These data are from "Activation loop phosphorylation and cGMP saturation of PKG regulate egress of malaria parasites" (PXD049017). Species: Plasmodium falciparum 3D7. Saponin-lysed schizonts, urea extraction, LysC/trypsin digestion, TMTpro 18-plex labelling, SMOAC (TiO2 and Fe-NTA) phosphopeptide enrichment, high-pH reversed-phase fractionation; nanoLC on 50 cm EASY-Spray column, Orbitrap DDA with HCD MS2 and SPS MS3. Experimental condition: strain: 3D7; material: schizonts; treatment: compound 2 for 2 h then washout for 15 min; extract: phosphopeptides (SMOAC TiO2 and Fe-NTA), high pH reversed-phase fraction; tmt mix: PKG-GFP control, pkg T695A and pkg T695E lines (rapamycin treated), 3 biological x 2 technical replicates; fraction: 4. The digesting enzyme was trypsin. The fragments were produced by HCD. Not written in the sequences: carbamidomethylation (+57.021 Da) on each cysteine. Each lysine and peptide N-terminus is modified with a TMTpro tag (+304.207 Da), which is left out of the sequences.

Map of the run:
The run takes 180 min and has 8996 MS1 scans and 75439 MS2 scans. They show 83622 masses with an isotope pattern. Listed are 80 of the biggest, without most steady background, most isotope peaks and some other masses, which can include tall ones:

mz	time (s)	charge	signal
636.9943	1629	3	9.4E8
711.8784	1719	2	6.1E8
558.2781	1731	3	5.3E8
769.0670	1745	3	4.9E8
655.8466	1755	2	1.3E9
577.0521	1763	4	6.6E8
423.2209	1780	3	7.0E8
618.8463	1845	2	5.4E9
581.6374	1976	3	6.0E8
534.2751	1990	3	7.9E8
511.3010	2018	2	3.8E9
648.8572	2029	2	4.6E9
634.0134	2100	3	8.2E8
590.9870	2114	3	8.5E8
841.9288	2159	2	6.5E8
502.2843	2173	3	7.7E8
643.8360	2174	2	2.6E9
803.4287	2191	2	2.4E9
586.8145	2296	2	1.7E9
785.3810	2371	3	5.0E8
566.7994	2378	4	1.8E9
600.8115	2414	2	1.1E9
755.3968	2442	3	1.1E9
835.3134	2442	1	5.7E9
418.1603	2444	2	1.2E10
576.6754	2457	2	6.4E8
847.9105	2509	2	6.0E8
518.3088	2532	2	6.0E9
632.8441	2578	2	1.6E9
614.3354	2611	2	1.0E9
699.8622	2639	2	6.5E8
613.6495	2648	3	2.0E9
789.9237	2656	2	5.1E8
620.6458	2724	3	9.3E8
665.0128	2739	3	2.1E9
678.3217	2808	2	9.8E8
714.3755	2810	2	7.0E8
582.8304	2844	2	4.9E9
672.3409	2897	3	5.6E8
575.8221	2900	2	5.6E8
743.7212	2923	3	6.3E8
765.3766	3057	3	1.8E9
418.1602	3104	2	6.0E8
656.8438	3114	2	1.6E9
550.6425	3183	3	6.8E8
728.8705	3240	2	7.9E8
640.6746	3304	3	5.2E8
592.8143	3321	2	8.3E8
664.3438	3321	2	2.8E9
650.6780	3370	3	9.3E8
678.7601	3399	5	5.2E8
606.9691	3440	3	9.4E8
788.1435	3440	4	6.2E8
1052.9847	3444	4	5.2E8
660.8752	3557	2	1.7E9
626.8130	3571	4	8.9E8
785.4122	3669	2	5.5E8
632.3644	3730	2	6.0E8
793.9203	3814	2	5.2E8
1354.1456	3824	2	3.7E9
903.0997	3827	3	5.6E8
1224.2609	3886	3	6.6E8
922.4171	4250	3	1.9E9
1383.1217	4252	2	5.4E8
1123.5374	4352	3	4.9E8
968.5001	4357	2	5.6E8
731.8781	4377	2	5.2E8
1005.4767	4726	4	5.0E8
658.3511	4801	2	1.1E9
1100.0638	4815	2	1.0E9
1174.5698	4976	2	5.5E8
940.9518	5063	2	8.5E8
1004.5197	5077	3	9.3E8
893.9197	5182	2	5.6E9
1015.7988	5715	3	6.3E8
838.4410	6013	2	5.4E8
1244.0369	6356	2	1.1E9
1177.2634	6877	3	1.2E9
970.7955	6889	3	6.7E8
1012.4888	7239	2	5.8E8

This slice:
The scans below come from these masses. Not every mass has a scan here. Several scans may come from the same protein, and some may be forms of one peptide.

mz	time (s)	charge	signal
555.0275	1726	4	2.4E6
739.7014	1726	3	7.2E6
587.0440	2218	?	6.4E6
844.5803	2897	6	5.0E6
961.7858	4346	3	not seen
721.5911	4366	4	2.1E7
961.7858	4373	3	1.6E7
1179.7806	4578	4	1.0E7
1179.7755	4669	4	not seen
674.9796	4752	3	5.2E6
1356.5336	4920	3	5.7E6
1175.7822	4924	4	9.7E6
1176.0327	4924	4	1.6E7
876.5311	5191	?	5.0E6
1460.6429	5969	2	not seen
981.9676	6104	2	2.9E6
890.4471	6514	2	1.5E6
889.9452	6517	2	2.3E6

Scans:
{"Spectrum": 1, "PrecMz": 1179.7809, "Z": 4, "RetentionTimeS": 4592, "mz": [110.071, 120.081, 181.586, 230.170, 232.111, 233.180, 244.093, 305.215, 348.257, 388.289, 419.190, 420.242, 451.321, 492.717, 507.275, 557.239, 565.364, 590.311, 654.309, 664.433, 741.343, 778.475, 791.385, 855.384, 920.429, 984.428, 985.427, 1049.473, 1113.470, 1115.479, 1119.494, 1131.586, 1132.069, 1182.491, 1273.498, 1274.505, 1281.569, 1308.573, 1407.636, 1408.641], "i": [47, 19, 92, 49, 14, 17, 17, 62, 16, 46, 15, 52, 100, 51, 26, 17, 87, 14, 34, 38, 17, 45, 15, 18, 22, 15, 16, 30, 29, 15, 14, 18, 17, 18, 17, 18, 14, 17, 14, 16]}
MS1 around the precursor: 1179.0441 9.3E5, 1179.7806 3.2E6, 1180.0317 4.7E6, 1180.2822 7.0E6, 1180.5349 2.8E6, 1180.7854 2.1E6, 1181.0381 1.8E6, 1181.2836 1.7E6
What each peak is: y_1 451.321 | y_2 565.364 | y_3 664.433 | y_4 778.475 | b_1 420.242 | b_2 507.275 | b_3 654.309 | b_4 741.343 | b_5 855.384 | b_6 984.428 | b_7 1113.470 | b_8 1273.498 | b_3-64 590.311 | b_5-64 791.385 | b_6-64 920.429 | b_7-64 1049.473 | b_9-64 1308.573 | b_10-64 1407.636 | int NE 244.093 | imm H 110.071 | imm F 120.081 | tag ion 305.215 | b_6 isotope 985.427 | b_8 isotope 1274.505 | b_10-64 isotope 1408.641
Best candidate: DSM(ox)SNEECVVFINNS(ph)DDEKYEDTNNM(ox)HNVNK
P(correct): 55%
Not ruled out: DSM(ox)SNEECVVFINNSDDEKYEDT(ph)NNM(ox)HNVNK - 30%; other - 15%
From: RAVE complex protein Rav1 C-terminal domain-containing protein (PF3D7_0804500, A0A143ZZV5)

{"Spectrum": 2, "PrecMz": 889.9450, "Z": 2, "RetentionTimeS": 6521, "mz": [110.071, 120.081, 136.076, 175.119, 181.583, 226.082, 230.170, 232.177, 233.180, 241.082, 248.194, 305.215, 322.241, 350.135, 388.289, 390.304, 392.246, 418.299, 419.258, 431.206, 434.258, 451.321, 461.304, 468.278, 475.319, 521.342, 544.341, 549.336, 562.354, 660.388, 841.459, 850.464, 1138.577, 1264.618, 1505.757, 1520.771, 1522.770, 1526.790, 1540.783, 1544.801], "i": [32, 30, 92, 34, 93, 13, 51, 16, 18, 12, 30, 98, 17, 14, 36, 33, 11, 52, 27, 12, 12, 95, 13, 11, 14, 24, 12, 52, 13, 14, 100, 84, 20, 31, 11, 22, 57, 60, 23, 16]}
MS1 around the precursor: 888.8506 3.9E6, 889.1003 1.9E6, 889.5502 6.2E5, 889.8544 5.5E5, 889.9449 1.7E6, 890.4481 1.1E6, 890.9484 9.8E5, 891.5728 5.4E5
What each peak is: y_1 175.119 | y_5 660.388 | b_1 418.299 | b_2 475.319 | y_3-17 431.206 | b_3-98 544.341 | a_1 390.304 | imm Y 136.076 | tag ion 305.215
Best candidate: LGS(ph)GAYGEVLLCR
P(correct): 55%
Not ruled out: LGSGAY(ph)GEVLLCR - 30%
From: Calcium-dependent protein kinase 1 (CDPK1, P62344)

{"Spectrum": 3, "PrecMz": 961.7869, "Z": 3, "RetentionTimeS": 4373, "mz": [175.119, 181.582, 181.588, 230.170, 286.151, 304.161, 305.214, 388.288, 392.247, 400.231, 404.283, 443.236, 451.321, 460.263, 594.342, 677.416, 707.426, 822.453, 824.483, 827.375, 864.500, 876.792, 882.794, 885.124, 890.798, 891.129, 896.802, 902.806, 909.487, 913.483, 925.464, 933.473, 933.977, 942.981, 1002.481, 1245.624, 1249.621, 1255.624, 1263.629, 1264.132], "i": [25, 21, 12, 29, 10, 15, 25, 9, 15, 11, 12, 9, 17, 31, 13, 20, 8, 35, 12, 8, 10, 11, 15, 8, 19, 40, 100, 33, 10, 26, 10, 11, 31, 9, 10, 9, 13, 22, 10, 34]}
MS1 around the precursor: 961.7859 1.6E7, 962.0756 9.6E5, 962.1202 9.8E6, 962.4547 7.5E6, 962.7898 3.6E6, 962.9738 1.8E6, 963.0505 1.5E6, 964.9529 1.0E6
What each peak is: y_1 175.119 | y_2 304.161 | y_3 460.263 | b_1 392.247 | b_3 594.342 | b_4 707.426 | b_5 822.453 | b_6 909.487 | y_2-18 286.151 | y_3-17 443.236 | tag ion 305.214
Best candidate: STTLDSLYNKES(ph)S(ph)NDRER
P(correct): 35%
Not ruled out: STTLDSLY(ph)NKES(ph)SNDRER - 25%; STTLDSLY(ph)NKESS(ph)NDRER - 25%; other - 15%
From: RAVE complex protein Rav1 C-terminal domain-containing protein (PF3D7_0804500, A0A143ZZV5)

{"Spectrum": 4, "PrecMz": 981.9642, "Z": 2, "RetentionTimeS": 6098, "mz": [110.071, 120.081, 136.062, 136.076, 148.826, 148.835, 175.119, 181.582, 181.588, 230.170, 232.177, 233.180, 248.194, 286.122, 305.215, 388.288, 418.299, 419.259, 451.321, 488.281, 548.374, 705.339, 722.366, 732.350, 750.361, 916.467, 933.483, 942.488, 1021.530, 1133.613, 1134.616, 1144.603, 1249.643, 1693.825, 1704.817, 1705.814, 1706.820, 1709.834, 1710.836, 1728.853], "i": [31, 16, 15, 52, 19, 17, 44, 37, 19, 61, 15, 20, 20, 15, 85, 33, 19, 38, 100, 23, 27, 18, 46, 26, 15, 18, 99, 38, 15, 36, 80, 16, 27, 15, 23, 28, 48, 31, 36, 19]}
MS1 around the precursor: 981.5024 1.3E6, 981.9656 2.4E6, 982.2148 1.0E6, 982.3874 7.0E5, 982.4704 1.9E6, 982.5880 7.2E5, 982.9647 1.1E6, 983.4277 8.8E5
What each peak is: y_1 175.119 | y_6 722.366 | y_10 1133.613 | b_1 419.259 | y_6-17 705.339 | b_2-98 488.281 | b_4-98 732.350 | b_6-98 916.467 | int PGM 286.122 | imm Y 136.076 | tag ion 305.215
Best candidate: NS(ph)EDLAINPGMYVR
P(correct): 90%
Not ruled out: none
From: Calcium-dependent protein kinase 1 (CDPK1, P62344)

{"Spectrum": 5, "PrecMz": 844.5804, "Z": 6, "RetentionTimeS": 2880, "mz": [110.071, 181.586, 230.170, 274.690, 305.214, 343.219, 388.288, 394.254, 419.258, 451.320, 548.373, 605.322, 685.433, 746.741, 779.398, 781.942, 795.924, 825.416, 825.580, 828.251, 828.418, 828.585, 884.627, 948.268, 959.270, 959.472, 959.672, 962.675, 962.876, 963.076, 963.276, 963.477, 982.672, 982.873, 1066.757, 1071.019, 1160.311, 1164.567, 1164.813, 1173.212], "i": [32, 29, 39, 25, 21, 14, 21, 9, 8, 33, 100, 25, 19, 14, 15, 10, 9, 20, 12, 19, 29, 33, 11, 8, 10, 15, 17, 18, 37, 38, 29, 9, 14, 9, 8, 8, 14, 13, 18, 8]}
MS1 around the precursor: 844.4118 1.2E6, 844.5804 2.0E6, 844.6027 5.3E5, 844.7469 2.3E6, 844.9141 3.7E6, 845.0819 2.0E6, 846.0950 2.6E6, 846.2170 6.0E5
What each peak is: -
Best candidate: not identified

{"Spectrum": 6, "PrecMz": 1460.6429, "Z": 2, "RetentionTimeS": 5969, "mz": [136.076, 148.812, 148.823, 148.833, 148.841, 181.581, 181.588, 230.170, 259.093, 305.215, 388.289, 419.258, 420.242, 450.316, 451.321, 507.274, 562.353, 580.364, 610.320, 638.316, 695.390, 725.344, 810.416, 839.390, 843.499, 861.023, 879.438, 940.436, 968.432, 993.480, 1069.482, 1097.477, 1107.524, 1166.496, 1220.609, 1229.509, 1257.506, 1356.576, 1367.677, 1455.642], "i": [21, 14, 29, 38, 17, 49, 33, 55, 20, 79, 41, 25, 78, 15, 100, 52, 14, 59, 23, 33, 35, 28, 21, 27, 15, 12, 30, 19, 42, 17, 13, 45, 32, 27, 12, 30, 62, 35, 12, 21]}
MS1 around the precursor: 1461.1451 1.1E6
What each peak is: y_1 451.321 | y_2 580.364 | y_3 695.390 | y_4 810.416 | b_1 420.242 | b_2 507.274 | b_3 638.316 | b_4 725.344 | b_5 839.390 | b_6 968.432 | b_7 1097.477 | b_8 1257.506 | b_9 1356.576 | b_10 1455.642 | y_2-18 562.353 | y_5-98 879.438 | y_6-98 993.480 | y_7-98 1107.524 | y_8-98 1220.609 | y_9-98 1367.677 | a_3 610.320 | a_6 940.436 | a_7 1069.482 | a_8 1229.509 | int EE 259.093 | tag ion 305.215
Best candidate: DSMSNEECVVFINNS(ph)DDEK
P(correct): 99%
Not ruled out: none
From: RAVE complex protein Rav1 C-terminal domain-containing protein (PF3D7_0804500, A0A143ZZV5)

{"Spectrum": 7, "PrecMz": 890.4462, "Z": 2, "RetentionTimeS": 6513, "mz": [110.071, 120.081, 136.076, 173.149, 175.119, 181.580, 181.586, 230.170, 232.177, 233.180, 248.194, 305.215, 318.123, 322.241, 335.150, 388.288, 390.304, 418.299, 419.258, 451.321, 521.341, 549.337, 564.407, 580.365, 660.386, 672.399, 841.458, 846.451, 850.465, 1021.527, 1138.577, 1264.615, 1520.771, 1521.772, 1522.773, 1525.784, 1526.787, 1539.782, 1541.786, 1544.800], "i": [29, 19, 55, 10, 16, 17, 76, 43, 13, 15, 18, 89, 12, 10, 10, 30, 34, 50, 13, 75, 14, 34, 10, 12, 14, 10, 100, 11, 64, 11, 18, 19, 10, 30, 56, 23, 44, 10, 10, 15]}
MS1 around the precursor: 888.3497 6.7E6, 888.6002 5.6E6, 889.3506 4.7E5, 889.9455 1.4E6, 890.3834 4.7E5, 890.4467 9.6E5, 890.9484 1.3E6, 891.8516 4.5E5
What each peak is: y_1 175.119 | y_2 335.150 | y_5 660.386 | y_7 846.451 | b_1 418.299 | y_2-17 318.123 | b_5-98 672.399 | b_8-98 1021.527 | a_1 390.304 | imm Y 136.076 | tag ion 305.215
Best candidate: LGS(ph)GAYGEVLLCR selected as M+1
P(correct): 95%
Not ruled out: none
From: Calcium-dependent protein kinase 1 (CDPK1, P62344)

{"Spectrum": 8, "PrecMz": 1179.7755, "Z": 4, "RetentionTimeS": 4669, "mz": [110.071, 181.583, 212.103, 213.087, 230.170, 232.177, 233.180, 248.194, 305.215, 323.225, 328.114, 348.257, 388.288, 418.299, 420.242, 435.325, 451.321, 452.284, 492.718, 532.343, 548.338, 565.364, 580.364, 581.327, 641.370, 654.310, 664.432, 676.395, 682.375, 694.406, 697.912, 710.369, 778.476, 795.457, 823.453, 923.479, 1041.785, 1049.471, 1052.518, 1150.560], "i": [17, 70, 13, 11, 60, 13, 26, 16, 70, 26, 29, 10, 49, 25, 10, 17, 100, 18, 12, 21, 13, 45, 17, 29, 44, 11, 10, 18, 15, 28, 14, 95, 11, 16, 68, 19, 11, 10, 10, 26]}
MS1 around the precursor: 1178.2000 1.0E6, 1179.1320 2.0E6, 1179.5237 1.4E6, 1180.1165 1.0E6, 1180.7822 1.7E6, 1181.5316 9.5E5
What each peak is: y_1 451.321 | y_2 565.364 | y_3 664.432 | y_4 778.476 | b_1 420.242 | b_3 654.310 | y_2-17 548.338 | imm H 110.071 | tag ion 305.215
Best candidate: DSM(ox)S(ph)NEECVVFINNSDDEKYEDTNNM(ox)HNVNK
P(correct): 35%
Not ruled out: DSM(ox)SNEECVVFINNS(ph)DDEKYEDTNNM(ox)HNVNK - 10%; DSM(ox)SNEECVVFINNSDDEKYEDT(ph)NNM(ox)HNVNK - 5%; other - 50%
From: RAVE complex protein Rav1 C-terminal domain-containing protein (PF3D7_0804500, A0A143ZZV5), if the peptide is right

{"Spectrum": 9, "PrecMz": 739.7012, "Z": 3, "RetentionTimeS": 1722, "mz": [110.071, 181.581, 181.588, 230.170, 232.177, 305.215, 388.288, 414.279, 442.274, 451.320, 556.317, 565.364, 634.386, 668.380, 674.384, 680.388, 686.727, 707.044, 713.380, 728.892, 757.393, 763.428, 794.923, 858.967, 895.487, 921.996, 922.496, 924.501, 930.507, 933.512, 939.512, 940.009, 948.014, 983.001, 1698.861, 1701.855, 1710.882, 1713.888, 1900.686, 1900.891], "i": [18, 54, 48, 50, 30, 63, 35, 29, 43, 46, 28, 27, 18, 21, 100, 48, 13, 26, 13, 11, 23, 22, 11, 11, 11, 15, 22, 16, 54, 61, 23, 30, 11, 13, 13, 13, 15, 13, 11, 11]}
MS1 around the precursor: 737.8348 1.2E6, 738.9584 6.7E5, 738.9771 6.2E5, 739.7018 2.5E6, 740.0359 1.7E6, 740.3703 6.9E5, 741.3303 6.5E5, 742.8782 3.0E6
What each peak is: y_1 451.320 | y_2 565.364 | b_1 442.274 | b_2 556.317 | b_4 757.393 | y_3-98 634.386 | y_4-98 763.428 | a_1 414.279 | precursor-98^3+ 707.044 | imm H 110.071 | tag ion 305.215
Best candidate: HNSNS(ph)KES(ph)NK
P(correct): 85%
Not ruled out: HNS(ph)NSKES(ph)NK - 10%
From: RAVE complex protein Rav1 C-terminal domain-containing protein (PF3D7_0804500, A0A143ZZV5)

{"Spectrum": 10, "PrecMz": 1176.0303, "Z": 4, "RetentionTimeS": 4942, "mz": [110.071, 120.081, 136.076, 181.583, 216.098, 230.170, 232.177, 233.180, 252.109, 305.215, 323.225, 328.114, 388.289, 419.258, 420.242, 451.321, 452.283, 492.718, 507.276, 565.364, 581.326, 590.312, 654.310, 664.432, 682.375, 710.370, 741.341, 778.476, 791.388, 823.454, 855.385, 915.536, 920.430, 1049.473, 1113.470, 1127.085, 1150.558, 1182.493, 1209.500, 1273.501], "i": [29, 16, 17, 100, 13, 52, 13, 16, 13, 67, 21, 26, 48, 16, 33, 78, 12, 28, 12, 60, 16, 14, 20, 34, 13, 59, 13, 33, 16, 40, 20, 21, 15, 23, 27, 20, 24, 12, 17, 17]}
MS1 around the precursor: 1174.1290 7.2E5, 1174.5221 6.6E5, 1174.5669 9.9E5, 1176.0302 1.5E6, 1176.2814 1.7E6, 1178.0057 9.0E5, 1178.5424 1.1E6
What each peak is: y_1 451.321 | y_2 565.364 | y_3 664.432 | y_4 778.476 | y_5 915.536 | b_1 420.242 | b_2 507.276 | b_3 654.310 | b_4 741.341 | b_5 855.385 | b_7 1113.470 | b_8 1273.501 | b_3-64 590.312 | b_5-64 791.388 | b_6-64 920.430 | b_7-64 1049.473 | b_8-64 1209.500 | imm H 110.071 | imm F 120.081 | imm Y 136.076 | tag ion 305.215
Best candidate: DSM(ox)SNEECVVFINNS(ph)DDEKYEDTNNMHNVNK selected as M+1
P(correct): 35%
Not ruled out: DSM(ox)SNEECVVFINNSDDEKYEDT(ph)NNMHNVNK selected as M+1 - 15%; DSM(ox)SNEECVVFINNSDDEKY(ph)EDTNNMHNVNK selected as M+1 - 10%; DSM(ox)SNEECVVFIN(deam)NS(ph)DDEKYEDTNNMHNVNK - 10%; other - 30%
From: RAVE complex protein Rav1 C-terminal domain-containing protein (PF3D7_0804500, A0A143ZZV5), if the peptide is right

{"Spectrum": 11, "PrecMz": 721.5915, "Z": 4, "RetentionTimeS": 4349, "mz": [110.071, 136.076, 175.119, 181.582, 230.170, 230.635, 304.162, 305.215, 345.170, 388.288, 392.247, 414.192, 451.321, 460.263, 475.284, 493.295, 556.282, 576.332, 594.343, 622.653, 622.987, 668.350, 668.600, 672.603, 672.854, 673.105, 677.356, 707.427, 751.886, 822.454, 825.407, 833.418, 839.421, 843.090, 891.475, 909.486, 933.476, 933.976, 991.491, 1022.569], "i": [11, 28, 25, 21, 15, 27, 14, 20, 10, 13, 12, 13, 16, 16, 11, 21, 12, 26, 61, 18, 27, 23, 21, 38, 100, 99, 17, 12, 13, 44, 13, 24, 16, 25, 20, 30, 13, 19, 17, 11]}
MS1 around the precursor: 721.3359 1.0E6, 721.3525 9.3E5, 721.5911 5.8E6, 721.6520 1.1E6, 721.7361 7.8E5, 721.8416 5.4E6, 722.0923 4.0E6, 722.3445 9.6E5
What each peak is: y_1 175.119 | y_2 304.162 | y_3 460.263 | y_3^2+ 230.635 | y_5^2+ 345.170 | b_1 392.247 | b_2 493.295 | b_3 594.343 | b_4 707.427 | b_5 822.454 | b_6 909.486 | b_7 1022.569 | b_2-18 475.284 | b_3-18 576.332 | b_6-18 891.475 | imm Y 136.076 | tag ion 305.215
Best candidate: STTLDSLYNKES(ph)S(ph)NDRER
P(correct): 50%
Not ruled out: STTLDSLY(ph)NKESS(ph)NDRER - 25%; STTLDSLY(ph)NKES(ph)SNDRER - 20%
From: RAVE complex protein Rav1 C-terminal domain-containing protein (PF3D7_0804500, A0A143ZZV5)

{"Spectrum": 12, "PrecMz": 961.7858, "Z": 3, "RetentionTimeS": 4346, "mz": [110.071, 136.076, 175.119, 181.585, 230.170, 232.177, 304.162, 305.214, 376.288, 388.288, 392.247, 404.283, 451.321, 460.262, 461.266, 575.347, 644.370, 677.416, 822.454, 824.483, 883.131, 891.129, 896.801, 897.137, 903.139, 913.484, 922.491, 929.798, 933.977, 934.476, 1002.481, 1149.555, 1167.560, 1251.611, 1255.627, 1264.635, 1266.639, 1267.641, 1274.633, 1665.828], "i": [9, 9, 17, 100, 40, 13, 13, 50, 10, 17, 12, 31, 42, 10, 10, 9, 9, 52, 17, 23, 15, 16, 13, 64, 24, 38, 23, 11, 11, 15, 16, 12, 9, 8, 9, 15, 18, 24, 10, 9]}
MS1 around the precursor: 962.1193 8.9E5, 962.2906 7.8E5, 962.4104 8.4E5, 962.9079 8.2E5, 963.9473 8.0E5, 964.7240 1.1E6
What each peak is: y_1 175.119 | y_2 304.162 | y_3 460.262 | b_1 392.247 | b_5 822.454 | imm Y 136.076 | tag ion 305.214
Best candidate: STTLDS(ph)LYNKESS(ph)NDRER
P(correct): 25%
Not ruled out: STTLDS(ph)LYNKES(ph)SNDRER - 25%; STTLDS(ph)LY(ph)NKESSNDRER - 10%; STTLDSLYNKES(ph)S(ph)NDRER - 5%; other - 35%
From: RAVE complex protein Rav1 C-terminal domain-containing protein (PF3D7_0804500, A0A143ZZV5), if the peptide is right

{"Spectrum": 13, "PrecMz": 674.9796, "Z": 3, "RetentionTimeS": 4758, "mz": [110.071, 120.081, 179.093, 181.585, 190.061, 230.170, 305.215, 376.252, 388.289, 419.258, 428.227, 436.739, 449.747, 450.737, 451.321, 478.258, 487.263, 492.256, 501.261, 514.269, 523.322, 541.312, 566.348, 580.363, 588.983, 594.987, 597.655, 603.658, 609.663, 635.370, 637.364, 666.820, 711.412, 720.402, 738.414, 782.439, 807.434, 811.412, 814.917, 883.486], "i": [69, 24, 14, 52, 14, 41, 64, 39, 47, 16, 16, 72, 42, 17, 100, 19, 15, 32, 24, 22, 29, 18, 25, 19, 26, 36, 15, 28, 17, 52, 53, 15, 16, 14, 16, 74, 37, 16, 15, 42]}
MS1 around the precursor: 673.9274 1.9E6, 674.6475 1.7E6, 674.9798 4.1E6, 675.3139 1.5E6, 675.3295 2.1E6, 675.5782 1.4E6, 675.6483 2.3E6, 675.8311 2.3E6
What each peak is: y_1 451.321 | y_2 566.348 | b_1 376.252 | b_2 523.322 | b_3 637.364 | b_4 738.414 | y_3-98 635.370 | y_4-98 782.439 | y_5-98 883.486 | b_4-18 720.402 | b_5-98 807.434 | imm H 110.071 | imm F 120.081 | tag ion 305.215
Best candidate: AFNTS(ph)HTFS(ph)DK
P(correct): 95%
Not ruled out: none
From: RAVE complex protein Rav1 C-terminal domain-containing protein (PF3D7_0804500, A0A143ZZV5)

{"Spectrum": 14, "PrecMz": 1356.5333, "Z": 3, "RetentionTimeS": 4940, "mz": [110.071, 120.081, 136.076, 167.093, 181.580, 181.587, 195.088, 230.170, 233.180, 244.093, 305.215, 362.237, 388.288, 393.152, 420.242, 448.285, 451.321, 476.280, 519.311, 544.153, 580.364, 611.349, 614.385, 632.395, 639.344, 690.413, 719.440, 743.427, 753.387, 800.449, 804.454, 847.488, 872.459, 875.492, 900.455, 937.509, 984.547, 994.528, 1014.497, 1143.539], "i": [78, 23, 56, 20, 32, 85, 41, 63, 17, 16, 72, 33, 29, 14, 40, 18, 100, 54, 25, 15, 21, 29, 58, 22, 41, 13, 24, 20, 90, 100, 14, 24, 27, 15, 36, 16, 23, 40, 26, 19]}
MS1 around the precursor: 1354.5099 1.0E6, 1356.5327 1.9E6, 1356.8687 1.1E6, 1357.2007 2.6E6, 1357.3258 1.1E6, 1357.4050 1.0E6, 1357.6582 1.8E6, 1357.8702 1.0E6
What each peak is: y_1 451.321 | y_2 614.385 | y_3 743.427 | y_4 800.449 | y_5 937.509 | y_6 994.528 | b_1 362.237 | b_2 476.280 | b_3 639.344 | b_4 753.387 | b_5 900.455 | b_6 1014.497 | b_7 1143.539 | a_2 448.285 | a_3 611.349 | a_5 872.459 | int GH-28 167.093 | int GH 195.088 | int NE 244.093 | imm H 110.071 | imm F 120.081 | imm Y 136.076 | tag ion 305.215
Best candidate: GNYNFNEECAYDDS(ph)DEDDEYEDGHGEYK
P(correct): 55%
Not ruled out: GNYNFNEECAYDDSDEDDEY(ph)EDGHGEYK - 15%; GNYNFNEECAY(ph)DDSDEDDEYEDGHGEYK - 15%
From: RAVE complex protein Rav1 C-terminal domain-containing protein (PF3D7_0804500, A0A143ZZV5)

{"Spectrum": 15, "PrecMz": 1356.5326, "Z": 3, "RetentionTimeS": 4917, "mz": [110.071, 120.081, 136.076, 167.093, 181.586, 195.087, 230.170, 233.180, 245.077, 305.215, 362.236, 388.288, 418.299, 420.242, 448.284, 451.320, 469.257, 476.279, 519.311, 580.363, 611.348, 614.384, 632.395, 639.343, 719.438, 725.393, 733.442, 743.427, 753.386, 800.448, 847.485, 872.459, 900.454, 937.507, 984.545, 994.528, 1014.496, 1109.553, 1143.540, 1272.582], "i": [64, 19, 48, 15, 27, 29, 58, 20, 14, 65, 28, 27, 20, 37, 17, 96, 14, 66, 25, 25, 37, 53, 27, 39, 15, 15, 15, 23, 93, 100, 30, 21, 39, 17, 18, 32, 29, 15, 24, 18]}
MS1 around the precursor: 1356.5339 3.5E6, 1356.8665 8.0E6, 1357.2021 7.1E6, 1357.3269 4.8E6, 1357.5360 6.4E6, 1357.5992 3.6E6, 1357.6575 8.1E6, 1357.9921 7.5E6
What each peak is: y_1 451.320 | y_2 614.384 | y_3 743.427 | y_4 800.448 | y_5 937.507 | y_5^2+ 469.257 | y_6 994.528 | y_7 1109.553 | b_1 362.236 | b_2 476.279 | b_3 639.343 | b_4 753.386 | b_5 900.454 | b_6 1014.496 | b_7 1143.540 | b_8 1272.582 | a_2 448.284 | a_3 611.348 | a_4 725.393 | a_5 872.459 | int GH-28 167.093 | int GH 195.087 | int DE 245.077 | imm H 110.071 | imm F 120.081 | imm Y 136.076 | tag ion 305.215
Best candidate: GNYNFNEECAYDDS(ph)DEDDEYEDGHGEYK
P(correct): 70%
Not ruled out: GNYNFNEECAY(ph)DDSDEDDEYEDGHGEYK - 15%; GNYNFNEECAYDDSDEDDEY(ph)EDGHGEYK - 15%
From: RAVE complex protein Rav1 C-terminal domain-containing protein (PF3D7_0804500, A0A143ZZV5)

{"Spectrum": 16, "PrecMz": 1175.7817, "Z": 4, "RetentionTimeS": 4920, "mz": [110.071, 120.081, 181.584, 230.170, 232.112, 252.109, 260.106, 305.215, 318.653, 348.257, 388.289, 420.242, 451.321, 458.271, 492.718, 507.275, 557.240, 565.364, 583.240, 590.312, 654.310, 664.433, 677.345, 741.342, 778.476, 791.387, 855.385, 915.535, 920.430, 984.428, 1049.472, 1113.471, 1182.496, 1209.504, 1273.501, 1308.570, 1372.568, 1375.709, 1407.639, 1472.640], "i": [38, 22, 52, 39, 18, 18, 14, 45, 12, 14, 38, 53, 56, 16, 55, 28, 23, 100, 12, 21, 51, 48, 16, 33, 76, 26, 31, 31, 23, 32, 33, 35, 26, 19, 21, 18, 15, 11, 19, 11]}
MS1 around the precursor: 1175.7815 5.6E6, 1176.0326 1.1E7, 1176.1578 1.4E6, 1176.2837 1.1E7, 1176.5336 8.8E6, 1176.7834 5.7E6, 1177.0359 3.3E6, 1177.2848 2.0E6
Against scan 6, this peptide measures about 1779.83 Da heavier. Shared peaks include that scan's b_1, b_2 and y_1.
What each peak is: y_1 451.321 | y_2 565.364 | y_3 664.433 | y_4 778.476 | y_5 915.535 | y_5^2+ 458.271 | y_9 1375.709 | b_1 420.242 | b_2 507.275 | b_3 654.310 | b_4 741.342 | b_5 855.385 | b_6 984.428 | b_7 1113.471 | b_8 1273.501 | b_9 1372.568 | b_3-64 590.312 | b_4-64 677.345 | b_5-64 791.387 | b_6-64 920.430 | b_7-64 1049.472 | b_8-64 1209.504 | b_9-64 1308.570 | b_10-64 1407.639 | int CV-28 232.112 | int HN 252.109 | int CV 260.106 | imm H 110.071 | imm F 120.081 | tag ion 305.215
Best candidate: DSM(ox)SNEECVVFINNS(ph)DDEKYEDTNNMHNVNK
P(correct): 85%
Not ruled out: DSM(ox)SNEECVVFINNSDDEKY(ph)EDTNNMHNVNK - 5%
From: RAVE complex protein Rav1 C-terminal domain-containing protein (PF3D7_0804500, A0A143ZZV5)

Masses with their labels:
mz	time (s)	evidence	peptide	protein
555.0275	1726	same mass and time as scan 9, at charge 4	HNSNS(ph)KES(ph)NK (site uncertain)	RAVE complex protein Rav1 C-terminal domain-containing protein (A0A143ZZV5)
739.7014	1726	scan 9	HNSNS(ph)KES(ph)NK (site uncertain)	RAVE complex protein Rav1 C-terminal domain-containing protein (A0A143ZZV5)
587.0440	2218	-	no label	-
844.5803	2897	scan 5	no label	-
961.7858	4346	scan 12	STTLDS(ph)LYNKESS(ph)NDRER (only a guess)	RAVE complex protein Rav1 C-terminal domain-containing protein (A0A143ZZV5), if the peptide is right
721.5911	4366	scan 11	STTLDSLYNKES(ph)S(ph)NDRER (site uncertain)	RAVE complex protein Rav1 C-terminal domain-containing protein (A0A143ZZV5)
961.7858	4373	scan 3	STTLDSLYNKES(ph)S(ph)NDRER (site uncertain)	RAVE complex protein Rav1 C-terminal domain-containing protein (A0A143ZZV5)
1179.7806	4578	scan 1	DSM(ox)SNEECVVFINNS(ph)DDEKYEDTNNM(ox)HNVNK (site uncertain)	RAVE complex protein Rav1 C-terminal domain-containing protein (A0A143ZZV5)
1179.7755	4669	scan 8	DSM(ox)S(ph)NEECVVFINNSDDEKYEDTNNM(ox)HNVNK (only a guess)	RAVE complex protein Rav1 C-terminal domain-containing protein (A0A143ZZV5), if the peptide is right
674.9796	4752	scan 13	AFNTS(ph)HTFS(ph)DK	RAVE complex protein Rav1 C-terminal domain-containing protein (A0A143ZZV5)
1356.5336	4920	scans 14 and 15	GNYNFNEECAYDDS(ph)DEDDEYEDGHGEYK (site uncertain)	RAVE complex protein Rav1 C-terminal domain-containing protein (A0A143ZZV5)
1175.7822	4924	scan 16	DSM(ox)SNEECVVFINNS(ph)DDEKYEDTNNMHNVNK (site uncertain)	RAVE complex protein Rav1 C-terminal domain-containing protein (A0A143ZZV5)
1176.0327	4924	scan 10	DSM(ox)SNEECVVFINNS(ph)DDEKYEDTNNMHNVNK selected as M+1 (only a guess)	RAVE complex protein Rav1 C-terminal domain-containing protein (A0A143ZZV5), if the peptide is right
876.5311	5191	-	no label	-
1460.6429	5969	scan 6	DSMSNEECVVFINNS(ph)DDEK	RAVE complex protein Rav1 C-terminal domain-containing protein (A0A143ZZV5)
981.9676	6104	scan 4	NS(ph)EDLAINPGMYVR	CDPK1
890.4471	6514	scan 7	LGS(ph)GAYGEVLLCR selected as M+1	CDPK1
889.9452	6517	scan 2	LGS(ph)GAYGEVLLCR (site uncertain)	CDPK1

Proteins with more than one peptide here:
- Scans 1, 3, 6, 9, 11, 13, 14, 15 and 16: 6 peptides of RAVE complex protein Rav1 C-terminal domain-containing protein (PF3D7_0804500, A0A143ZZV5). These scans cover residues 352-369, 1391-1418, 1526-1556 and 1586-1606 of its 6034 residues. Scans 8, 10 and 12 may belong here too.
- Scans 2, 4 and 7: 2 peptides of Calcium-dependent protein kinase 1 (CDPK1, P62344). These scans cover residues 33-46 and 62-74 of its 524 residues.